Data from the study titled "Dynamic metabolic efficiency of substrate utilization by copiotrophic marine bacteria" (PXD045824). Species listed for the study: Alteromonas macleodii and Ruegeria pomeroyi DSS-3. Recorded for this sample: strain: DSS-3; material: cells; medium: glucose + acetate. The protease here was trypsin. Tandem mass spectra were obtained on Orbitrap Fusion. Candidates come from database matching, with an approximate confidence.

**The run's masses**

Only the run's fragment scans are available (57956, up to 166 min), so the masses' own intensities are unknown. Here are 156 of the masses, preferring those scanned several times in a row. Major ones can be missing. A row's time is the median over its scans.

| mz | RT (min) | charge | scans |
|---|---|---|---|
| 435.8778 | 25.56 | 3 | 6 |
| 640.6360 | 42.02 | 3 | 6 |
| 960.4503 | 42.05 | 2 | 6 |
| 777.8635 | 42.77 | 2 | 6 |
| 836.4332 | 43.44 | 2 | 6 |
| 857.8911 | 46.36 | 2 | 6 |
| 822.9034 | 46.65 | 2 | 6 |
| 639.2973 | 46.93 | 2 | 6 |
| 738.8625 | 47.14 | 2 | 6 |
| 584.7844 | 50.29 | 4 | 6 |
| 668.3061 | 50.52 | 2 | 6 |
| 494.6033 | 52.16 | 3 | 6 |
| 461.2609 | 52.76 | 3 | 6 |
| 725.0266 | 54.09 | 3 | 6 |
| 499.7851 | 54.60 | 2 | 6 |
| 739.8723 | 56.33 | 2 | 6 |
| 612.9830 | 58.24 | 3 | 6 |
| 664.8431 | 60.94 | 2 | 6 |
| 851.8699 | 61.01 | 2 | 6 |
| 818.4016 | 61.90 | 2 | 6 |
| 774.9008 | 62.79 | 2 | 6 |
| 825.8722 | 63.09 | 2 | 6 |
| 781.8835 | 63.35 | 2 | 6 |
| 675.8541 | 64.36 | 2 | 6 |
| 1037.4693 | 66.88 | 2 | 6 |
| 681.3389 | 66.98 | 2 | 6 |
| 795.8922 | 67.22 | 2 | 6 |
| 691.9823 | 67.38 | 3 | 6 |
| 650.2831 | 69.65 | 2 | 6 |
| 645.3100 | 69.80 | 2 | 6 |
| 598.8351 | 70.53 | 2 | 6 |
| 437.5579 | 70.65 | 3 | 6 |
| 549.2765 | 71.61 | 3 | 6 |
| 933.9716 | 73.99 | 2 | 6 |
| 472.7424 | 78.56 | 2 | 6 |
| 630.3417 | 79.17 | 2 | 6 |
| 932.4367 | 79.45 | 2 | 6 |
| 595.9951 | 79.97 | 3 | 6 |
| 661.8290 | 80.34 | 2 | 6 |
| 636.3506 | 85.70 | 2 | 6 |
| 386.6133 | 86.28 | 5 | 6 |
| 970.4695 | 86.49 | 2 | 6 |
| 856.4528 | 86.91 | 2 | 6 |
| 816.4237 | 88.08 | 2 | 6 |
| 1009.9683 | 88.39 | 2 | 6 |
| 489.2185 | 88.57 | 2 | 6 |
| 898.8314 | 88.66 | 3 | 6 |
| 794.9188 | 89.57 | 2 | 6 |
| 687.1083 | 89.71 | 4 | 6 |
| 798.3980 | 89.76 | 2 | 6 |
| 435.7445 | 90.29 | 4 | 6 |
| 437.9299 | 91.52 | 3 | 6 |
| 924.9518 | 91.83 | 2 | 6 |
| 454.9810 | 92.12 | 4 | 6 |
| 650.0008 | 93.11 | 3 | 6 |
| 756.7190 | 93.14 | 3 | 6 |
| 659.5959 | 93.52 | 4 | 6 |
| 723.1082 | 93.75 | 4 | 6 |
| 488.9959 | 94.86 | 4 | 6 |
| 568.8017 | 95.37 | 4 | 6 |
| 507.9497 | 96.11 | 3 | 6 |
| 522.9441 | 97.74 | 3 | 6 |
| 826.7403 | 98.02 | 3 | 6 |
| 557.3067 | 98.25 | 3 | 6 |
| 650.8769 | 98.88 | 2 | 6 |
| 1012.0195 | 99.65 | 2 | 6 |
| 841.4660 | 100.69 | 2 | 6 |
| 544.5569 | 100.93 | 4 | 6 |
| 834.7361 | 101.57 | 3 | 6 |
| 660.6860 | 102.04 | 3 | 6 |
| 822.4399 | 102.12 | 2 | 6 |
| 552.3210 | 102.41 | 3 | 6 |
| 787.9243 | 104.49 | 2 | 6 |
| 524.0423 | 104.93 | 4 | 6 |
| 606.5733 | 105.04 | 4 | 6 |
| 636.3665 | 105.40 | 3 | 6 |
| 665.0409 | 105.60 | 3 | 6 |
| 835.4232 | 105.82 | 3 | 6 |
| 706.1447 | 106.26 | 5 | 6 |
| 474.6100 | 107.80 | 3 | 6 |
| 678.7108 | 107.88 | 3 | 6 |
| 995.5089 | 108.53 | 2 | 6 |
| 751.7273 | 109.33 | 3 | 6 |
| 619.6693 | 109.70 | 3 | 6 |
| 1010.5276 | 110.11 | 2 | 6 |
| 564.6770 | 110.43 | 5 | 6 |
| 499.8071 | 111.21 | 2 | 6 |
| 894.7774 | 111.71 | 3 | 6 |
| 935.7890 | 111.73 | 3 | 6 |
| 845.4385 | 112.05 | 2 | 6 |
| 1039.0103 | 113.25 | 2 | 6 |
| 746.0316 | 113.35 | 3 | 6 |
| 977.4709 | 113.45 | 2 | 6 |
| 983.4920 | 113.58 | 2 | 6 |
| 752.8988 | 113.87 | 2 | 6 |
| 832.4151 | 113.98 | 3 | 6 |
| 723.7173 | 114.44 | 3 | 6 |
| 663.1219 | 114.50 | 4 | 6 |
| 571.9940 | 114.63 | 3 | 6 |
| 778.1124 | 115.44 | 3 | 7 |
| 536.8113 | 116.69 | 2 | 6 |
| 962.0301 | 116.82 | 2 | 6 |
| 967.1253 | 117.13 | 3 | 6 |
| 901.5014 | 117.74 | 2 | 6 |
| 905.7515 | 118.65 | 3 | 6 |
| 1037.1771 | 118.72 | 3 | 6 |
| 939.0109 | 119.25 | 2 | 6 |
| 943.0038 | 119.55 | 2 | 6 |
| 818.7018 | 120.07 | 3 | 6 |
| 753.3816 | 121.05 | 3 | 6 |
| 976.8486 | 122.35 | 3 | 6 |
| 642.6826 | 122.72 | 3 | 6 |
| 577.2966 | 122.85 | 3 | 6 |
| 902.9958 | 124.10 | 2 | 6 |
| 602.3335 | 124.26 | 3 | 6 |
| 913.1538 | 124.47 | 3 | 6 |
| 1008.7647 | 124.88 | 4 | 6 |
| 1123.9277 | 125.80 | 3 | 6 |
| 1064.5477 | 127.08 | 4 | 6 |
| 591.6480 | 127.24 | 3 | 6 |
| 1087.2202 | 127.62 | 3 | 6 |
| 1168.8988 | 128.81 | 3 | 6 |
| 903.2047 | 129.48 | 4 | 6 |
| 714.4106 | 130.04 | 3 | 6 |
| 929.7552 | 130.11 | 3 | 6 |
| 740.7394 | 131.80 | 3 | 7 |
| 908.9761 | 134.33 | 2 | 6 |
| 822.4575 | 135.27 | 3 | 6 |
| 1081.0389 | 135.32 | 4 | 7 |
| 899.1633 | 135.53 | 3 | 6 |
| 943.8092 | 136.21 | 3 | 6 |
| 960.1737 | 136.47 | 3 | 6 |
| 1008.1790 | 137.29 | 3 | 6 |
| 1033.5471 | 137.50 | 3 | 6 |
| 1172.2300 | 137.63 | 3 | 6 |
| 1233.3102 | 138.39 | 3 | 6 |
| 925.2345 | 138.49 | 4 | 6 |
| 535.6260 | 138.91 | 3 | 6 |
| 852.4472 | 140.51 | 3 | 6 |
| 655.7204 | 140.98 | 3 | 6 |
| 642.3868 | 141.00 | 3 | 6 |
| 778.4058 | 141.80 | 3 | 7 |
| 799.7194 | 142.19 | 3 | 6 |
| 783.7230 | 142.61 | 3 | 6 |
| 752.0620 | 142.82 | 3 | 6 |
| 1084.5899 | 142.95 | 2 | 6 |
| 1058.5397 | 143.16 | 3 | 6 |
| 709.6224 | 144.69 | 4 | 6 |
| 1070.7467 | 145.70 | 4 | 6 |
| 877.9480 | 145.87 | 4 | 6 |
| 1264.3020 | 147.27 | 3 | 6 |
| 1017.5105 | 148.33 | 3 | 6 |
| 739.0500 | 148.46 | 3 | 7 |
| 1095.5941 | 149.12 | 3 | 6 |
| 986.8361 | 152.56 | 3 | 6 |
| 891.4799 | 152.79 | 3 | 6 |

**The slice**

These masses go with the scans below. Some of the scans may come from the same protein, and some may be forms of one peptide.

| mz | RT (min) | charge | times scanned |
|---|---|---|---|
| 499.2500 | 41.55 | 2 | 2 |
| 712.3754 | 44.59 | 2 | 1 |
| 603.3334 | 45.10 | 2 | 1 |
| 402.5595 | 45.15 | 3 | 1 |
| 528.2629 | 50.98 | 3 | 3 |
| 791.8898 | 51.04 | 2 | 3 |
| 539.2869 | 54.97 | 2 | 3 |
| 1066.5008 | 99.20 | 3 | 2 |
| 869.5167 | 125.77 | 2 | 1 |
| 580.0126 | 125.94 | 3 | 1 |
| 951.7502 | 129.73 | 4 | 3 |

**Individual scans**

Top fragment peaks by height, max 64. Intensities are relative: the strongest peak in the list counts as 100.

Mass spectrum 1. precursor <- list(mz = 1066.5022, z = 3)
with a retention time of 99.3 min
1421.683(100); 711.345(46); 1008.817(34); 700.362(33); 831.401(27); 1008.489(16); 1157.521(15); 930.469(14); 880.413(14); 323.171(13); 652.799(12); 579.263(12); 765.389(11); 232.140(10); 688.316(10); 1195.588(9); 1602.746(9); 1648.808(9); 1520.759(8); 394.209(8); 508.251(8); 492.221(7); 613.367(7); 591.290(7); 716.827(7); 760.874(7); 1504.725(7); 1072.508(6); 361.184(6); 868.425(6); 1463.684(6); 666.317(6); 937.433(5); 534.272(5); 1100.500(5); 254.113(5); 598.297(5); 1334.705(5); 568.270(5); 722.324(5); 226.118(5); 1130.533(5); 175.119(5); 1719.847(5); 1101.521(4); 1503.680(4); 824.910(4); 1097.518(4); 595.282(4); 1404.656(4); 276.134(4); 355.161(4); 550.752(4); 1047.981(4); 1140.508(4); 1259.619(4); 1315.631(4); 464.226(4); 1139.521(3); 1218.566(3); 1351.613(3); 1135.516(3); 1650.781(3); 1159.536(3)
Assignment: SSPPQANSAVDGYGFAGAVPEGAHVMPLEEGR
Match probability: 0.90
Alternative assignments: none
From: Molybdopterin molybdenumtransferase (moeA, Q5LX88)
Ion assignments: y13 at 1421.683 | y13²⁺ at 711.345 | y6 at 700.362 | y7 at 831.401 | y8 at 930.469 | int(PPQ) at 323.171 | y2 at 232.140 | y11 at 1195.588 | y16 at 1648.808 | y14 at 1520.759 | int(PPQA) at 394.209 | int(PPQAN) at 508.251 | int(PEGAH) at 492.221 | int(PEGAHV) at 591.290 | y14²⁺ at 760.874 | y21²⁺ at 1072.508 | y3 at 361.184 | y29²⁺ at 1463.684 | y9²⁺ at 534.272 | b3-H2O at 254.113 | y11²⁺ at 598.297 | b6 at 568.270 | int(PQ) at 226.118 | y1 at 175.119 | y17 at 1719.847 | b31-NH3²⁺ at 1503.680 | y16²⁺ at 824.910 | int(PPQANS) at 595.282 | y13-NH3 at 1404.656 | int(GFA) at 276.134 | int(PEGA) at 355.161

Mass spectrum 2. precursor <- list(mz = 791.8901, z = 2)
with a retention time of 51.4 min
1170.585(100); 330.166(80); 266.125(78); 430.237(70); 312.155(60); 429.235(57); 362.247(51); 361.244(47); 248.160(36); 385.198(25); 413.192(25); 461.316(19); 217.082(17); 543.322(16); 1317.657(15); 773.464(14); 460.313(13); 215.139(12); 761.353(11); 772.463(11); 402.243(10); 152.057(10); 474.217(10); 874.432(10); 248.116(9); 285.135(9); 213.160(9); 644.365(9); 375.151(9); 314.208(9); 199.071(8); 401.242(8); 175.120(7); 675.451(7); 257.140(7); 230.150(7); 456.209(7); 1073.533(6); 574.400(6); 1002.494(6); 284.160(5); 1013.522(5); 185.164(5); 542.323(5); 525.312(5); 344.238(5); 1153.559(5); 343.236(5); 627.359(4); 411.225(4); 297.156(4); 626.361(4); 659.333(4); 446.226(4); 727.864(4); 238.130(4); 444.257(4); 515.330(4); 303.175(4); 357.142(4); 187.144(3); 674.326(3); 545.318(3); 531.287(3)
Assignment: AGHFPAQLSGGEQQR
Match probability: 0.99
Alternative assignments: none
From: ABC transporter, ATP-binding protein (SPO1495, Q5LTB9)
Ion assignments: y11 at 1170.585 | b3 at 266.125 | a4 at 385.198 | b4 at 413.192 | y12 at 1317.657 | y7 at 761.353 | y8 at 874.432 | b3-H2O at 248.116 | y1 at 175.120 | y10 at 1073.533 | y9 at 1002.494 | y11-NH3 at 1153.559 | int(PAQ) at 297.156 | y12²⁺ at 659.333 | b9-H2O²⁺ at 446.226 | y13²⁺ at 727.864 | a3 at 238.130 | y2 at 303.175 | y6 at 674.326

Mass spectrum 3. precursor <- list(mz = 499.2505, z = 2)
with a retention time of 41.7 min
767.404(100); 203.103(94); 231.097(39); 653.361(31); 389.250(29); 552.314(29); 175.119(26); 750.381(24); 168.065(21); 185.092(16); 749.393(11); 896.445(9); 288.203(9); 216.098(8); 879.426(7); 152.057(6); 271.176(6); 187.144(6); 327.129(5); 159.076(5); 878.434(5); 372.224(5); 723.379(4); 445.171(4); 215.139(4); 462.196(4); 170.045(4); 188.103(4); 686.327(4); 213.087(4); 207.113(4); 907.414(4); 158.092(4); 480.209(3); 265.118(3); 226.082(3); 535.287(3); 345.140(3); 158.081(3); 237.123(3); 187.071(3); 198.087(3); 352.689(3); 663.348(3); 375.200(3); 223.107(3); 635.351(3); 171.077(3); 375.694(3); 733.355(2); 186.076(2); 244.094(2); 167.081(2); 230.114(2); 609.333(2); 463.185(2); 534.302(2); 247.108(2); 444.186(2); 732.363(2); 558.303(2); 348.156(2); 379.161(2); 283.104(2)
Assignment: TENTYTIR
Match probability: 0.99
Alternative assignments: none
From: ABC transporter, ATP-binding protein (SPO1495, Q5LTB9)
Ion assignments: y6 at 767.404 | a2 at 203.103 | b2 at 231.097 | y5 at 653.361 | y3 at 389.250 | y4 at 552.314 | y1 at 175.119 | y6-NH3 at 750.381 | y6-H2O at 749.393 | y7 at 896.445 | y2 at 288.203 | int(NT) at 216.098 | y7-NH3 at 879.426 | y2-NH3 at 271.176 | int(TI-CO) at 187.144 | b3-H2O at 327.129 | y7-H2O at 878.434 | y3-NH3 at 372.224 | int(TI) at 215.139 | int(NT-CO) at 188.103 | b2-H2O at 213.087 | y1-NH3 at 158.092 | int(NTYT) at 480.209 | int(TY) at 265.118 | int(EN-H2O) at 226.082 | y4-NH3 at 535.287 | b3 at 345.140 | int(TY-CO) at 237.123 | int(NT-H2O) at 198.087 | y6-H2O²⁺ at 375.200 | y5-H2O at 635.351 | y6-NH3²⁺ at 375.694 | int(EN) at 244.094 | y4-H2O at 534.302 | int(TY-H2O) at 247.108 | int(NTY) at 379.161

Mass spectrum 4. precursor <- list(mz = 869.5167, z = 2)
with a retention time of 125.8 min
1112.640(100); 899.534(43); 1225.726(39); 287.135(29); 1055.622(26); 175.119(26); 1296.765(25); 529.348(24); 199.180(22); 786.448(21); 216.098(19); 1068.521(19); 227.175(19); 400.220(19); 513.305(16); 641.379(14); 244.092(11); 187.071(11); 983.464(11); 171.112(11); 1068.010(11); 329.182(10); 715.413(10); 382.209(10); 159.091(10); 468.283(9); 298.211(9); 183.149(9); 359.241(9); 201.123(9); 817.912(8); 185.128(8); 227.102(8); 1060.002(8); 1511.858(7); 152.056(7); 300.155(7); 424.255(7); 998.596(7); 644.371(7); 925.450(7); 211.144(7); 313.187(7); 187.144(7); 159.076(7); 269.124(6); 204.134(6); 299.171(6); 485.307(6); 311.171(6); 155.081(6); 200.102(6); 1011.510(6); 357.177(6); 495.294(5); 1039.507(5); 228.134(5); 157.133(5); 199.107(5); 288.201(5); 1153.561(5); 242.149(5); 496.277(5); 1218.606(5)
Assignment: LLSQALGGVLAADAVALR
Match probability: 0.99
Alternative assignments: none
From: Molybdopterin molybdenumtransferase (moeA, Q5LX88)
Ion assignments: y12 at 1112.640 | y9 at 899.534 | y13 at 1225.726 | int(SQA) at 287.135 | y11 at 1055.622 | y1 at 175.119 | y14 at 1296.765 | y5 at 529.348 | a2 at 199.180 | y8 at 786.448 | int(SQ) at 216.098 | b2 at 227.175 | int(LSQA) at 400.220 | b5 at 513.305 | int(AD) at 187.071 | int(LG) at 171.112 | int(LSQ) at 329.182 | y7 at 715.413 | y3 at 359.241 | int(LS) at 201.123 | int(AL) at 185.128 | y16 at 1511.858 | b4-H2O at 424.255 | y10 at 998.596 | y6 at 644.371 | int(QAL) at 313.187 | int(AD-CO) at 159.076 | int(SQA-H2O) at 269.124 | int(ALGG) at 299.171 | a5 at 485.307 | int(LSQ-H2O) at 311.171 | int(QA) at 200.102 | int(ADAV) at 357.177 | b5-H2O at 495.294 | int(LGG) at 228.134 | int(AL-CO) at 157.133 | y2 at 288.201 | int(ALG) at 242.149 | b5-NH3 at 496.277

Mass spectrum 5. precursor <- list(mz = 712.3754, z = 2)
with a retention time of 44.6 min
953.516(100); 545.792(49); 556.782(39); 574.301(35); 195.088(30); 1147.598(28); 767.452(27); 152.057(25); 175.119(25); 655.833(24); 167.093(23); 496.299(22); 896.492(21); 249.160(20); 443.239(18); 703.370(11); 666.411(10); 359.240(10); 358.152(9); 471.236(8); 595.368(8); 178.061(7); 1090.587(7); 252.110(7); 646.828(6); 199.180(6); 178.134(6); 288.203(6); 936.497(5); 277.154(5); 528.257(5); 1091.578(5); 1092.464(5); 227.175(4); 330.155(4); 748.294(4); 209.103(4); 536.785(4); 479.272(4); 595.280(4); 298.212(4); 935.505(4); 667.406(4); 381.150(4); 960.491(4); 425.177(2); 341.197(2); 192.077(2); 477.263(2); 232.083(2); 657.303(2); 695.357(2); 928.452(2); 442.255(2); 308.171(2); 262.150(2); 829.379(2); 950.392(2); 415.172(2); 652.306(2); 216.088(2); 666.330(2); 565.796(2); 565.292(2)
Assignment: IYGHGETAVHALR
Match probability: 0.99
Alternative assignments: none
From: ABC transporter, ATP-binding protein (SPO1495, Q5LTB9)
Ion assignments: y9 at 953.516 | y10²⁺ at 545.792 | y11²⁺ at 574.301 | int(GH) at 195.088 | y11 at 1147.598 | y7 at 767.452 | y1 at 175.119 | y12²⁺ at 655.833 | int(GH-CO) at 167.093 | y4 at 496.299 | y8 at 896.492 | a2 at 249.160 | a4 at 443.239 | p-H2O²⁺ at 703.370 | y6 at 666.411 | y3 at 359.240 | int(YGH) at 358.152 | b4 at 471.236 | y5 at 595.368 | int(GHG) at 252.110 | y12-H2O²⁺ at 646.828 | y2 at 288.203 | y9-NH3 at 936.497 | b2 at 277.154 | b5 at 528.257 | int(HA) at 209.103 | y10-H2O²⁺ at 536.785 | y4-NH3 at 479.272 | y9-H2O at 935.505 | int(GHGE) at 381.150 | int(HGET) at 425.177 | y9²⁺ at 477.263 | b6 at 657.303 | b9 at 928.452 | int(AVH) at 308.171 | b8 at 829.379 | int(YGHG) at 415.172 | y11-H2O²⁺ isotope at 565.796 | y11-H2O²⁺ at 565.292

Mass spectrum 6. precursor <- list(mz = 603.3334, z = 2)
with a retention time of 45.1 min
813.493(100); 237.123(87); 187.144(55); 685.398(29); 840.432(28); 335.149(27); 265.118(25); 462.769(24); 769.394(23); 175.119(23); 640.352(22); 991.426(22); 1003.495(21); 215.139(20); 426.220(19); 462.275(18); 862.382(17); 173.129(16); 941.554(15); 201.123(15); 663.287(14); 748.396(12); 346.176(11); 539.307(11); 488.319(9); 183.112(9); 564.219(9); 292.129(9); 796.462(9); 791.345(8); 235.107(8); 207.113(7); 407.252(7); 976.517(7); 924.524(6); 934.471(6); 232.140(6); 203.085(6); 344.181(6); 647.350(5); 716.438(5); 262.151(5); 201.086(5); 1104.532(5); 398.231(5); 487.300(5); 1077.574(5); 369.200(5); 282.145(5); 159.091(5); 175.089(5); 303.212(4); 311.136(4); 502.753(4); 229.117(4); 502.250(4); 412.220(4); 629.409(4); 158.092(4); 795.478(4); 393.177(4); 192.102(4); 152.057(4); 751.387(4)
Assignment: TYQPSNLVRK
Match probability: 0.99
Alternative assignments: none
From: Large ribosomal subunit protein bL34 (rpmH, Q5LW05)
Ion assignments: y7 at 813.493 | a2 at 237.123 | b2 at 265.118 | y8-NH3²⁺ at 462.769 | y8-H2O²⁺ at 462.275 | y8 at 941.554 | y7-NH3 at 796.462 | y7²⁺ at 407.252 | y8-NH3 at 924.524 | y6 at 716.438 | y2 at 303.212 | int(PSNL) at 412.220 | y5 at 629.409 | y7-H2O at 795.478 | b3 at 393.177
Probable co-eluting peptide: TLEAQVNDC(cam)R/2 at m/z 603.28, with y1 at 175.119 | b2 at 215.139 | y2 at 335.149 | b3 at 344.181 | y4 at 564.219 | y5 at 663.287 | y6 at 791.345 | y7 at 862.382 | y8 at 991.426

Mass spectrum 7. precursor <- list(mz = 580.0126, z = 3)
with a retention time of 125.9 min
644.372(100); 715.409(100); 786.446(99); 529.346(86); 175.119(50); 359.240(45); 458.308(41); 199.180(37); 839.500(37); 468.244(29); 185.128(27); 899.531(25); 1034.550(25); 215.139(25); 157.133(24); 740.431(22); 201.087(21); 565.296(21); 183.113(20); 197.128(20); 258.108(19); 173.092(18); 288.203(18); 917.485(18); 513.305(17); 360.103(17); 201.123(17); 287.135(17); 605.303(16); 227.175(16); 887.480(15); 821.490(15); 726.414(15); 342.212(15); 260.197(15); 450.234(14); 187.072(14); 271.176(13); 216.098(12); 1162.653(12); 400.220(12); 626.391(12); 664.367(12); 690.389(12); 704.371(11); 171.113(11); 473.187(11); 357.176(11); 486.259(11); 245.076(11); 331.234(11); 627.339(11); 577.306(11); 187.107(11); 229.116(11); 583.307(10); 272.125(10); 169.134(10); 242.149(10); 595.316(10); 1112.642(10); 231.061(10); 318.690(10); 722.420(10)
Same neutral mass as scan 4, in a different charge state and at about the same time. Recurring here: that scan's y2, y3, y5, y6, y7, y8, y9 and y12.
Assignment: LLSQALGGVLAADAVALR
Match probability: 0.99
Alternative assignments: none
From: Molybdopterin molybdenumtransferase (moeA, Q5LX88)
Ion assignments: y6 at 644.372 | y7 at 715.409 | y8 at 786.446 | y5 at 529.346 | y1 at 175.119 | y3 at 359.240 | y4 at 458.308 | a2 at 199.180 | b9 at 839.500 | int(AL) at 185.128 | y9 at 899.531 | int(AL-CO) at 157.133 | b8 at 740.431 | int(LS-H2O) at 183.113 | int(AAD) at 258.108 | y2 at 288.203 | b5 at 513.305 | int(LS) at 201.123 | int(SQA) at 287.135 | b2 at 227.175 | b9-H2O at 821.490 | y3-NH3 at 342.212 | int(AD) at 187.072 | y2-NH3 at 271.176 | int(SQ) at 216.098 | int(LSQA) at 400.220 | b6 at 626.391 | int(LG) at 171.113 | int(ADAV) at 357.176 | int(ALG) at 242.149 | y12 at 1112.642 | b8-H2O at 722.420

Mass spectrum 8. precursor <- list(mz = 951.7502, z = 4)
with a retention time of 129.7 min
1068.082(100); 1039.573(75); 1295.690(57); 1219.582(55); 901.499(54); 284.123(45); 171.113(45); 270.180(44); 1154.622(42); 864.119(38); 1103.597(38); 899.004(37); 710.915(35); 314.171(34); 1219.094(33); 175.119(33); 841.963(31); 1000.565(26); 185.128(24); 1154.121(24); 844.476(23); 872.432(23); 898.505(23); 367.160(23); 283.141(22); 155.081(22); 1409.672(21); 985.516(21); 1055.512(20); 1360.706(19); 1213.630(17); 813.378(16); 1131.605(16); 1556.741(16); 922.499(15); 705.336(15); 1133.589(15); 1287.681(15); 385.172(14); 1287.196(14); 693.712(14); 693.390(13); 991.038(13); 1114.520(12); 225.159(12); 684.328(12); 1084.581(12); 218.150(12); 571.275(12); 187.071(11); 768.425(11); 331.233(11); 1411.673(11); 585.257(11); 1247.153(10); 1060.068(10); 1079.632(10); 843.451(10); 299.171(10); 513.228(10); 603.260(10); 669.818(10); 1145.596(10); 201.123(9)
Assignment: VAVLSTGDELVEPGETAGPGQIFDANRPMLLSLIHR selected as M+1
Match probability: 0.99
Alternative assignments: none
From: Molybdopterin molybdenumtransferase (moeA, Q5LX88)
Ion assignments: y19²⁺ at 1068.082 | y18²⁺ at 1039.573 | y24²⁺ at 1295.690 | int(EPG) at 284.123 | b2 at 171.113 | b3 at 270.180 | y21²⁺ isotope at 1154.622 | y24³⁺ at 864.119 | y20²⁺ at 1103.597 | y15²⁺ isotope at 899.004 | y12²⁺ at 710.915 | y1 at 175.119 | y14²⁺ at 841.963 | y21²⁺ at 1154.121 | b9 at 872.432 | y15²⁺ at 898.505 | int(PGQ) at 283.141 | int(PG) at 155.081 | b10 at 985.516 | b12 at 1213.630 | int(PGET) at 385.172 | y18³⁺ at 693.390 | y17²⁺ at 991.038 | b11 at 1084.581 | int(GE) at 187.071 | y13²⁺ at 768.425 | y23²⁺ at 1247.153 | y9 at 1079.632 | int(GQI) at 299.171 | int(PGETAG) at 513.228 | y21-NH3²⁺ at 1145.596 | int(LS) at 201.123

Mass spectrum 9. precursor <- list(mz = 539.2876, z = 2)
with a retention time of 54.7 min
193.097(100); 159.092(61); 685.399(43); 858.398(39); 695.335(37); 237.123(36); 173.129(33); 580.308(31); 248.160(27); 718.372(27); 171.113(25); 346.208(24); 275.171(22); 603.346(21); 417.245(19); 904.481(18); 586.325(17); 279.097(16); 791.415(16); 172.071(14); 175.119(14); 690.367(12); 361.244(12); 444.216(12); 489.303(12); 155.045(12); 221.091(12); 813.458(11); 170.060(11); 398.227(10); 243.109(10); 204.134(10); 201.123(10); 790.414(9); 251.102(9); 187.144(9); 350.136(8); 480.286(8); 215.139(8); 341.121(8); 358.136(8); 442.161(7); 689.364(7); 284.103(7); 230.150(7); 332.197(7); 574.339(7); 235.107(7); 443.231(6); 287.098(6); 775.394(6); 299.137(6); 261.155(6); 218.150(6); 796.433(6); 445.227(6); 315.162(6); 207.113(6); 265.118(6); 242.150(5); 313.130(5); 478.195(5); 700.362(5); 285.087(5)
Compared with scan 6, the neutral mass is about 128.09 Da lighter. Recurring here: scan 6's b2. Moved by the same mass: scan 6's y2 to 175.119 (y1 here), y7 to 685.399 (y6 here), y8 to 813.458 (y7 here).
Assignment: TYQPSNLVR
Match probability: 0.90
Alternative assignments: none
From: Large ribosomal subunit protein bL34 (rpmH, Q5LW05)
Ion assignments: y6 at 685.399 | a2 at 237.123 | y1 at 175.119 | y7 at 813.458 | y7-H2O²⁺ at 398.227 | y7-NH3 at 796.433 | b2 at 265.118
Probable co-eluting peptide: GYYDYAAGAK/2 at m/z 539.74, with y2 at 218.150 | b2 at 221.091 | y3 at 275.171 | y4 at 346.208 | y5 at 417.245 | y6 at 580.308 | y7 at 695.335 | y8 at 858.398

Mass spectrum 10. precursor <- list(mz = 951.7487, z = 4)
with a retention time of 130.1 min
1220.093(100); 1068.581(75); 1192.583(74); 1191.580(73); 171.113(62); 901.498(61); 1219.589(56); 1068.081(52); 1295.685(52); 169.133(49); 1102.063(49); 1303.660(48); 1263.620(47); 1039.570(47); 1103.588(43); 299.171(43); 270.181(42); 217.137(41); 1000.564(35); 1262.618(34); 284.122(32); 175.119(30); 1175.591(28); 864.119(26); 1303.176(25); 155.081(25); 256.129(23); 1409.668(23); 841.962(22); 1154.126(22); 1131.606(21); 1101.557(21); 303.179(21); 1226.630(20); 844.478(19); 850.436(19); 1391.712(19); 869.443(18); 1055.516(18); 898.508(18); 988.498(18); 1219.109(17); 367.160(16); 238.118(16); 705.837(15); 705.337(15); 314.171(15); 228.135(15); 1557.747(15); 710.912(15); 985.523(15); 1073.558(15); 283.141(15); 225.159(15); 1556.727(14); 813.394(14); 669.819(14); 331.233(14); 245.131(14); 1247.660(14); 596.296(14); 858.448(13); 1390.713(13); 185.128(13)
Assignment: VAVLSTGDELVEPGETAGPGQIFDANRPMLLSLIHR selected as M+1
Match probability: 0.90
Alternative assignments: none
From: Molybdopterin molybdenumtransferase (moeA, Q5LX88)
Ion assignments: y19²⁺ isotope at 1068.581 | b2 at 171.113 | y19²⁺ at 1068.081 | y24²⁺ at 1295.685 | y18²⁺ at 1039.570 | y20²⁺ at 1103.588 | int(GQI) at 299.171 | b3 at 270.181 | int(EPG) at 284.122 | y1 at 175.119 | y24³⁺ at 864.119 | y14²⁺ at 841.962 | y21²⁺ at 1154.126 | y15²⁺ at 898.508 | y12²⁺ at 710.912 | b10 at 985.523 | int(PGQ) at 283.141

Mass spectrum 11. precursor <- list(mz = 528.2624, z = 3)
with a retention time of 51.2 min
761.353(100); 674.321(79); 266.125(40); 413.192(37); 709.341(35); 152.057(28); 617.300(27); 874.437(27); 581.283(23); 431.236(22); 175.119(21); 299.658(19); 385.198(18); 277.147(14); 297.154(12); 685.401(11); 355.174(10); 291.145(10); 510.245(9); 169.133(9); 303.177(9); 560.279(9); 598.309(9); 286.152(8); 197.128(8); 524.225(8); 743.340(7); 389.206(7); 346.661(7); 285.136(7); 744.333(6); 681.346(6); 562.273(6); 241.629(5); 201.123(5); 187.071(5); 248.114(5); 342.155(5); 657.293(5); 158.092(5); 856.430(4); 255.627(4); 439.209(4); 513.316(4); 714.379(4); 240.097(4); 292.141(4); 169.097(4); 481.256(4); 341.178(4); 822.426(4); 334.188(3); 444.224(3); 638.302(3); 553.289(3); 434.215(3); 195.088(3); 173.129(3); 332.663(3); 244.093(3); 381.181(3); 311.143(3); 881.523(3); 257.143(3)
Same neutral mass as scan 2, at another charge and at about the same time. Recurring here: that scan's b3, b4, y1, y2, y6, y7 and y8.
Assignment: AGHFPAQLSGGEQQR
Match probability: 0.99
Alternative assignments: none
From: ABC transporter, ATP-binding protein (SPO1495, Q5LTB9)
Ion assignments: y7 at 761.353 | y6 at 674.321 | b3 at 266.125 | b4 at 413.192 | b7 at 709.341 | y5 at 617.300 | y8 at 874.437 | b6 at 581.283 | y3 at 431.236 | y1 at 175.119 | a4 at 385.198 | int(PAQ) at 297.154 | b7²⁺ at 355.174 | b6²⁺ at 291.145 | b5 at 510.245 | y2 at 303.177 | y4 at 560.279 | y2-NH3 at 286.152 | y7-H2O at 743.340 | b7-NH3²⁺ at 346.661 | int(HF) at 285.136 | y7-NH3 at 744.333 | a7 at 681.346 | int(LS) at 201.123 | int(GE) at 187.071 | b3-H2O at 248.114 | int(GHF) at 342.155 | y6-NH3 at 657.293 | y1-NH3 at 158.092 | y8-H2O at 856.430 | b5²⁺ at 255.627 | int(GHFP) at 439.209 | int(PA) at 169.097 | b8 at 822.426 | int(FPAQ) at 444.224 | a6 at 553.289 | int(GH) at 195.088 | int(LS-CO) at 173.129 | int(GGE) at 244.093 | y7²⁺ at 381.181

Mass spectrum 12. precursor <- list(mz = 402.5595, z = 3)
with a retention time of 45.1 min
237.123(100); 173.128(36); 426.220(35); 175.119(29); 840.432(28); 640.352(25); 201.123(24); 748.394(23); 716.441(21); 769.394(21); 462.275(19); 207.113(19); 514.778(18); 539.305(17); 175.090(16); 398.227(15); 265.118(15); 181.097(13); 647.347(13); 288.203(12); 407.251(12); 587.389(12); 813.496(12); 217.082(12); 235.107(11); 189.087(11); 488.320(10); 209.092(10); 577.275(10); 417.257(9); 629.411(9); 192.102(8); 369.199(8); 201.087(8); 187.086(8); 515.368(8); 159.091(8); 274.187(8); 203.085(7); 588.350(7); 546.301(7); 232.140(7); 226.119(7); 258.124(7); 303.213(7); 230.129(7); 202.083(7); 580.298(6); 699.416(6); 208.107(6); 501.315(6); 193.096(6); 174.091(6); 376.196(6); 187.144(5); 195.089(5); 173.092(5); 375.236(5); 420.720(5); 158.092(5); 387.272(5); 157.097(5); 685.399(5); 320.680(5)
Same neutral mass as scan 6, in a different charge state and at about the same time. The peaks in common include that scan's b2, y2, y5, y6, y7 and y7²⁺.
Assignment: TYQPSNLVRK
Match probability: 0.99
Alternative assignments: none
From: Large ribosomal subunit protein bL34 (rpmH, Q5LW05)
Ion assignments: a2 at 237.123 | y6 at 716.441 | y8-H2O²⁺ at 462.275 | b2 at 265.118 | y7²⁺ at 407.251 | y7 at 813.496 | y5 at 629.411 | y4 at 515.368 | y2 at 303.213 | y6-NH3 at 699.416
Probable co-eluting peptide: VTYAETLGHGR/3 at m/z 401.88, with y1 at 175.119 | b2 at 201.123 | y2 at 232.140 | y3 at 369.199 | y4 at 426.220 | y5 at 539.305 | y6 at 640.352 | y7 at 769.394 | y8 at 840.432

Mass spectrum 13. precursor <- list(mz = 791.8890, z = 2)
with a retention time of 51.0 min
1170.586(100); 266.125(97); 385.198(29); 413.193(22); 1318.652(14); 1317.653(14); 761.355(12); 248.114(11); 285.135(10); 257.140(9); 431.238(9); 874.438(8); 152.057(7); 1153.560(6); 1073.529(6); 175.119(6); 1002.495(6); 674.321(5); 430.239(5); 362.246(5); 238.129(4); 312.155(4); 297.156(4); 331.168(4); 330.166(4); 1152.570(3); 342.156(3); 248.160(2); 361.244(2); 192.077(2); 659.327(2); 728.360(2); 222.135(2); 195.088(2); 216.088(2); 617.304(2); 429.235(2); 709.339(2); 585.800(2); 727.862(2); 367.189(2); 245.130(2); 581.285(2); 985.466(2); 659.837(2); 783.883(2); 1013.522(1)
The same neutral mass as scan 11, in a different charge state and at about the same time. Recurring here: that scan's b6, b7, y1, y3, y5, y6, y7 and y8.
Assignment: AGHFPAQLSGGEQQR
Match probability: 0.99
Alternative assignments: none
From: ABC transporter, ATP-binding protein (SPO1495, Q5LTB9)
Ion assignments: y11 at 1170.586 | b3 at 266.125 | a4 at 385.198 | b4 at 413.193 | y12 isotope at 1318.652 | y12 at 1317.653 | y7 at 761.355 | b3-H2O at 248.114 | int(HF) at 285.135 | int(HF-CO) at 257.140 | y3 at 431.238 | y8 at 874.438 | y11-NH3 at 1153.560 | y10 at 1073.529 | y1 at 175.119 | y9 at 1002.495 | y6 at 674.321 | a3 at 238.129 | int(PAQ) at 297.156 | y11-H2O at 1152.570 | int(GHF) at 342.156 | y12²⁺ at 659.327 | y13²⁺ isotope at 728.360 | int(GH) at 195.088 | y5 at 617.304 | b7 at 709.339 | y11²⁺ at 585.800 | y13²⁺ at 727.862 | int(FP) at 245.130 | b6 at 581.285 | y9-NH3 at 985.466

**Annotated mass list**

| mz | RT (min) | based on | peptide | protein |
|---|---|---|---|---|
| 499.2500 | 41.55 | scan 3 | TENTYTIR | ABC transporter, ATP-binding protein (Q5LTB9) |
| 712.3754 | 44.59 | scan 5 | IYGHGETAVHALR | ABC transporter, ATP-binding protein (Q5LTB9) |
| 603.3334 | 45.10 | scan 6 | TYQPSNLVRK | rpmH |
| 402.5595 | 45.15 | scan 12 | TYQPSNLVRK | rpmH |
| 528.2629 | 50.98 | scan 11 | AGHFPAQLSGGEQQR | ABC transporter, ATP-binding protein (Q5LTB9) |
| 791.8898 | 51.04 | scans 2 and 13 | AGHFPAQLSGGEQQR | ABC transporter, ATP-binding protein (Q5LTB9) |
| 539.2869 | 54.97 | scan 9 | TYQPSNLVR | rpmH |
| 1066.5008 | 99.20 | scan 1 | SSPPQANSAVDGYGFAGAVPEGAHVMPLEEGR | moeA |
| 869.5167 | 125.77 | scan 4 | LLSQALGGVLAADAVALR | moeA |
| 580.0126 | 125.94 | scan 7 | LLSQALGGVLAADAVALR | moeA |
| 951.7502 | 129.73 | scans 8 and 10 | VAVLSTGDELVEPGETAGPGQIFDANRPMLLSLIHR selected as M+1 | moeA |

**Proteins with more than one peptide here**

- Scans 1, 4, 7, 8 and 10: 3 peptides of Molybdopterin molybdenumtransferase (moeA, Q5LX88). These scans cover residues 46-95 and 196-231 of its 419 residues.
- Scans 2, 3, 5, 11 and 13: 3 peptides of ABC transporter, ATP-binding protein (SPO1495, Q5LTB9). These scans cover residues 2-9, 14-26 and 134-148 of its 235 residues.
- Scans 6, 9 and 12: 2 peptides of Large ribosomal subunit protein bL34 (rpmH, Q5LW05). These scans cover residues 4-13 of its 44 residues.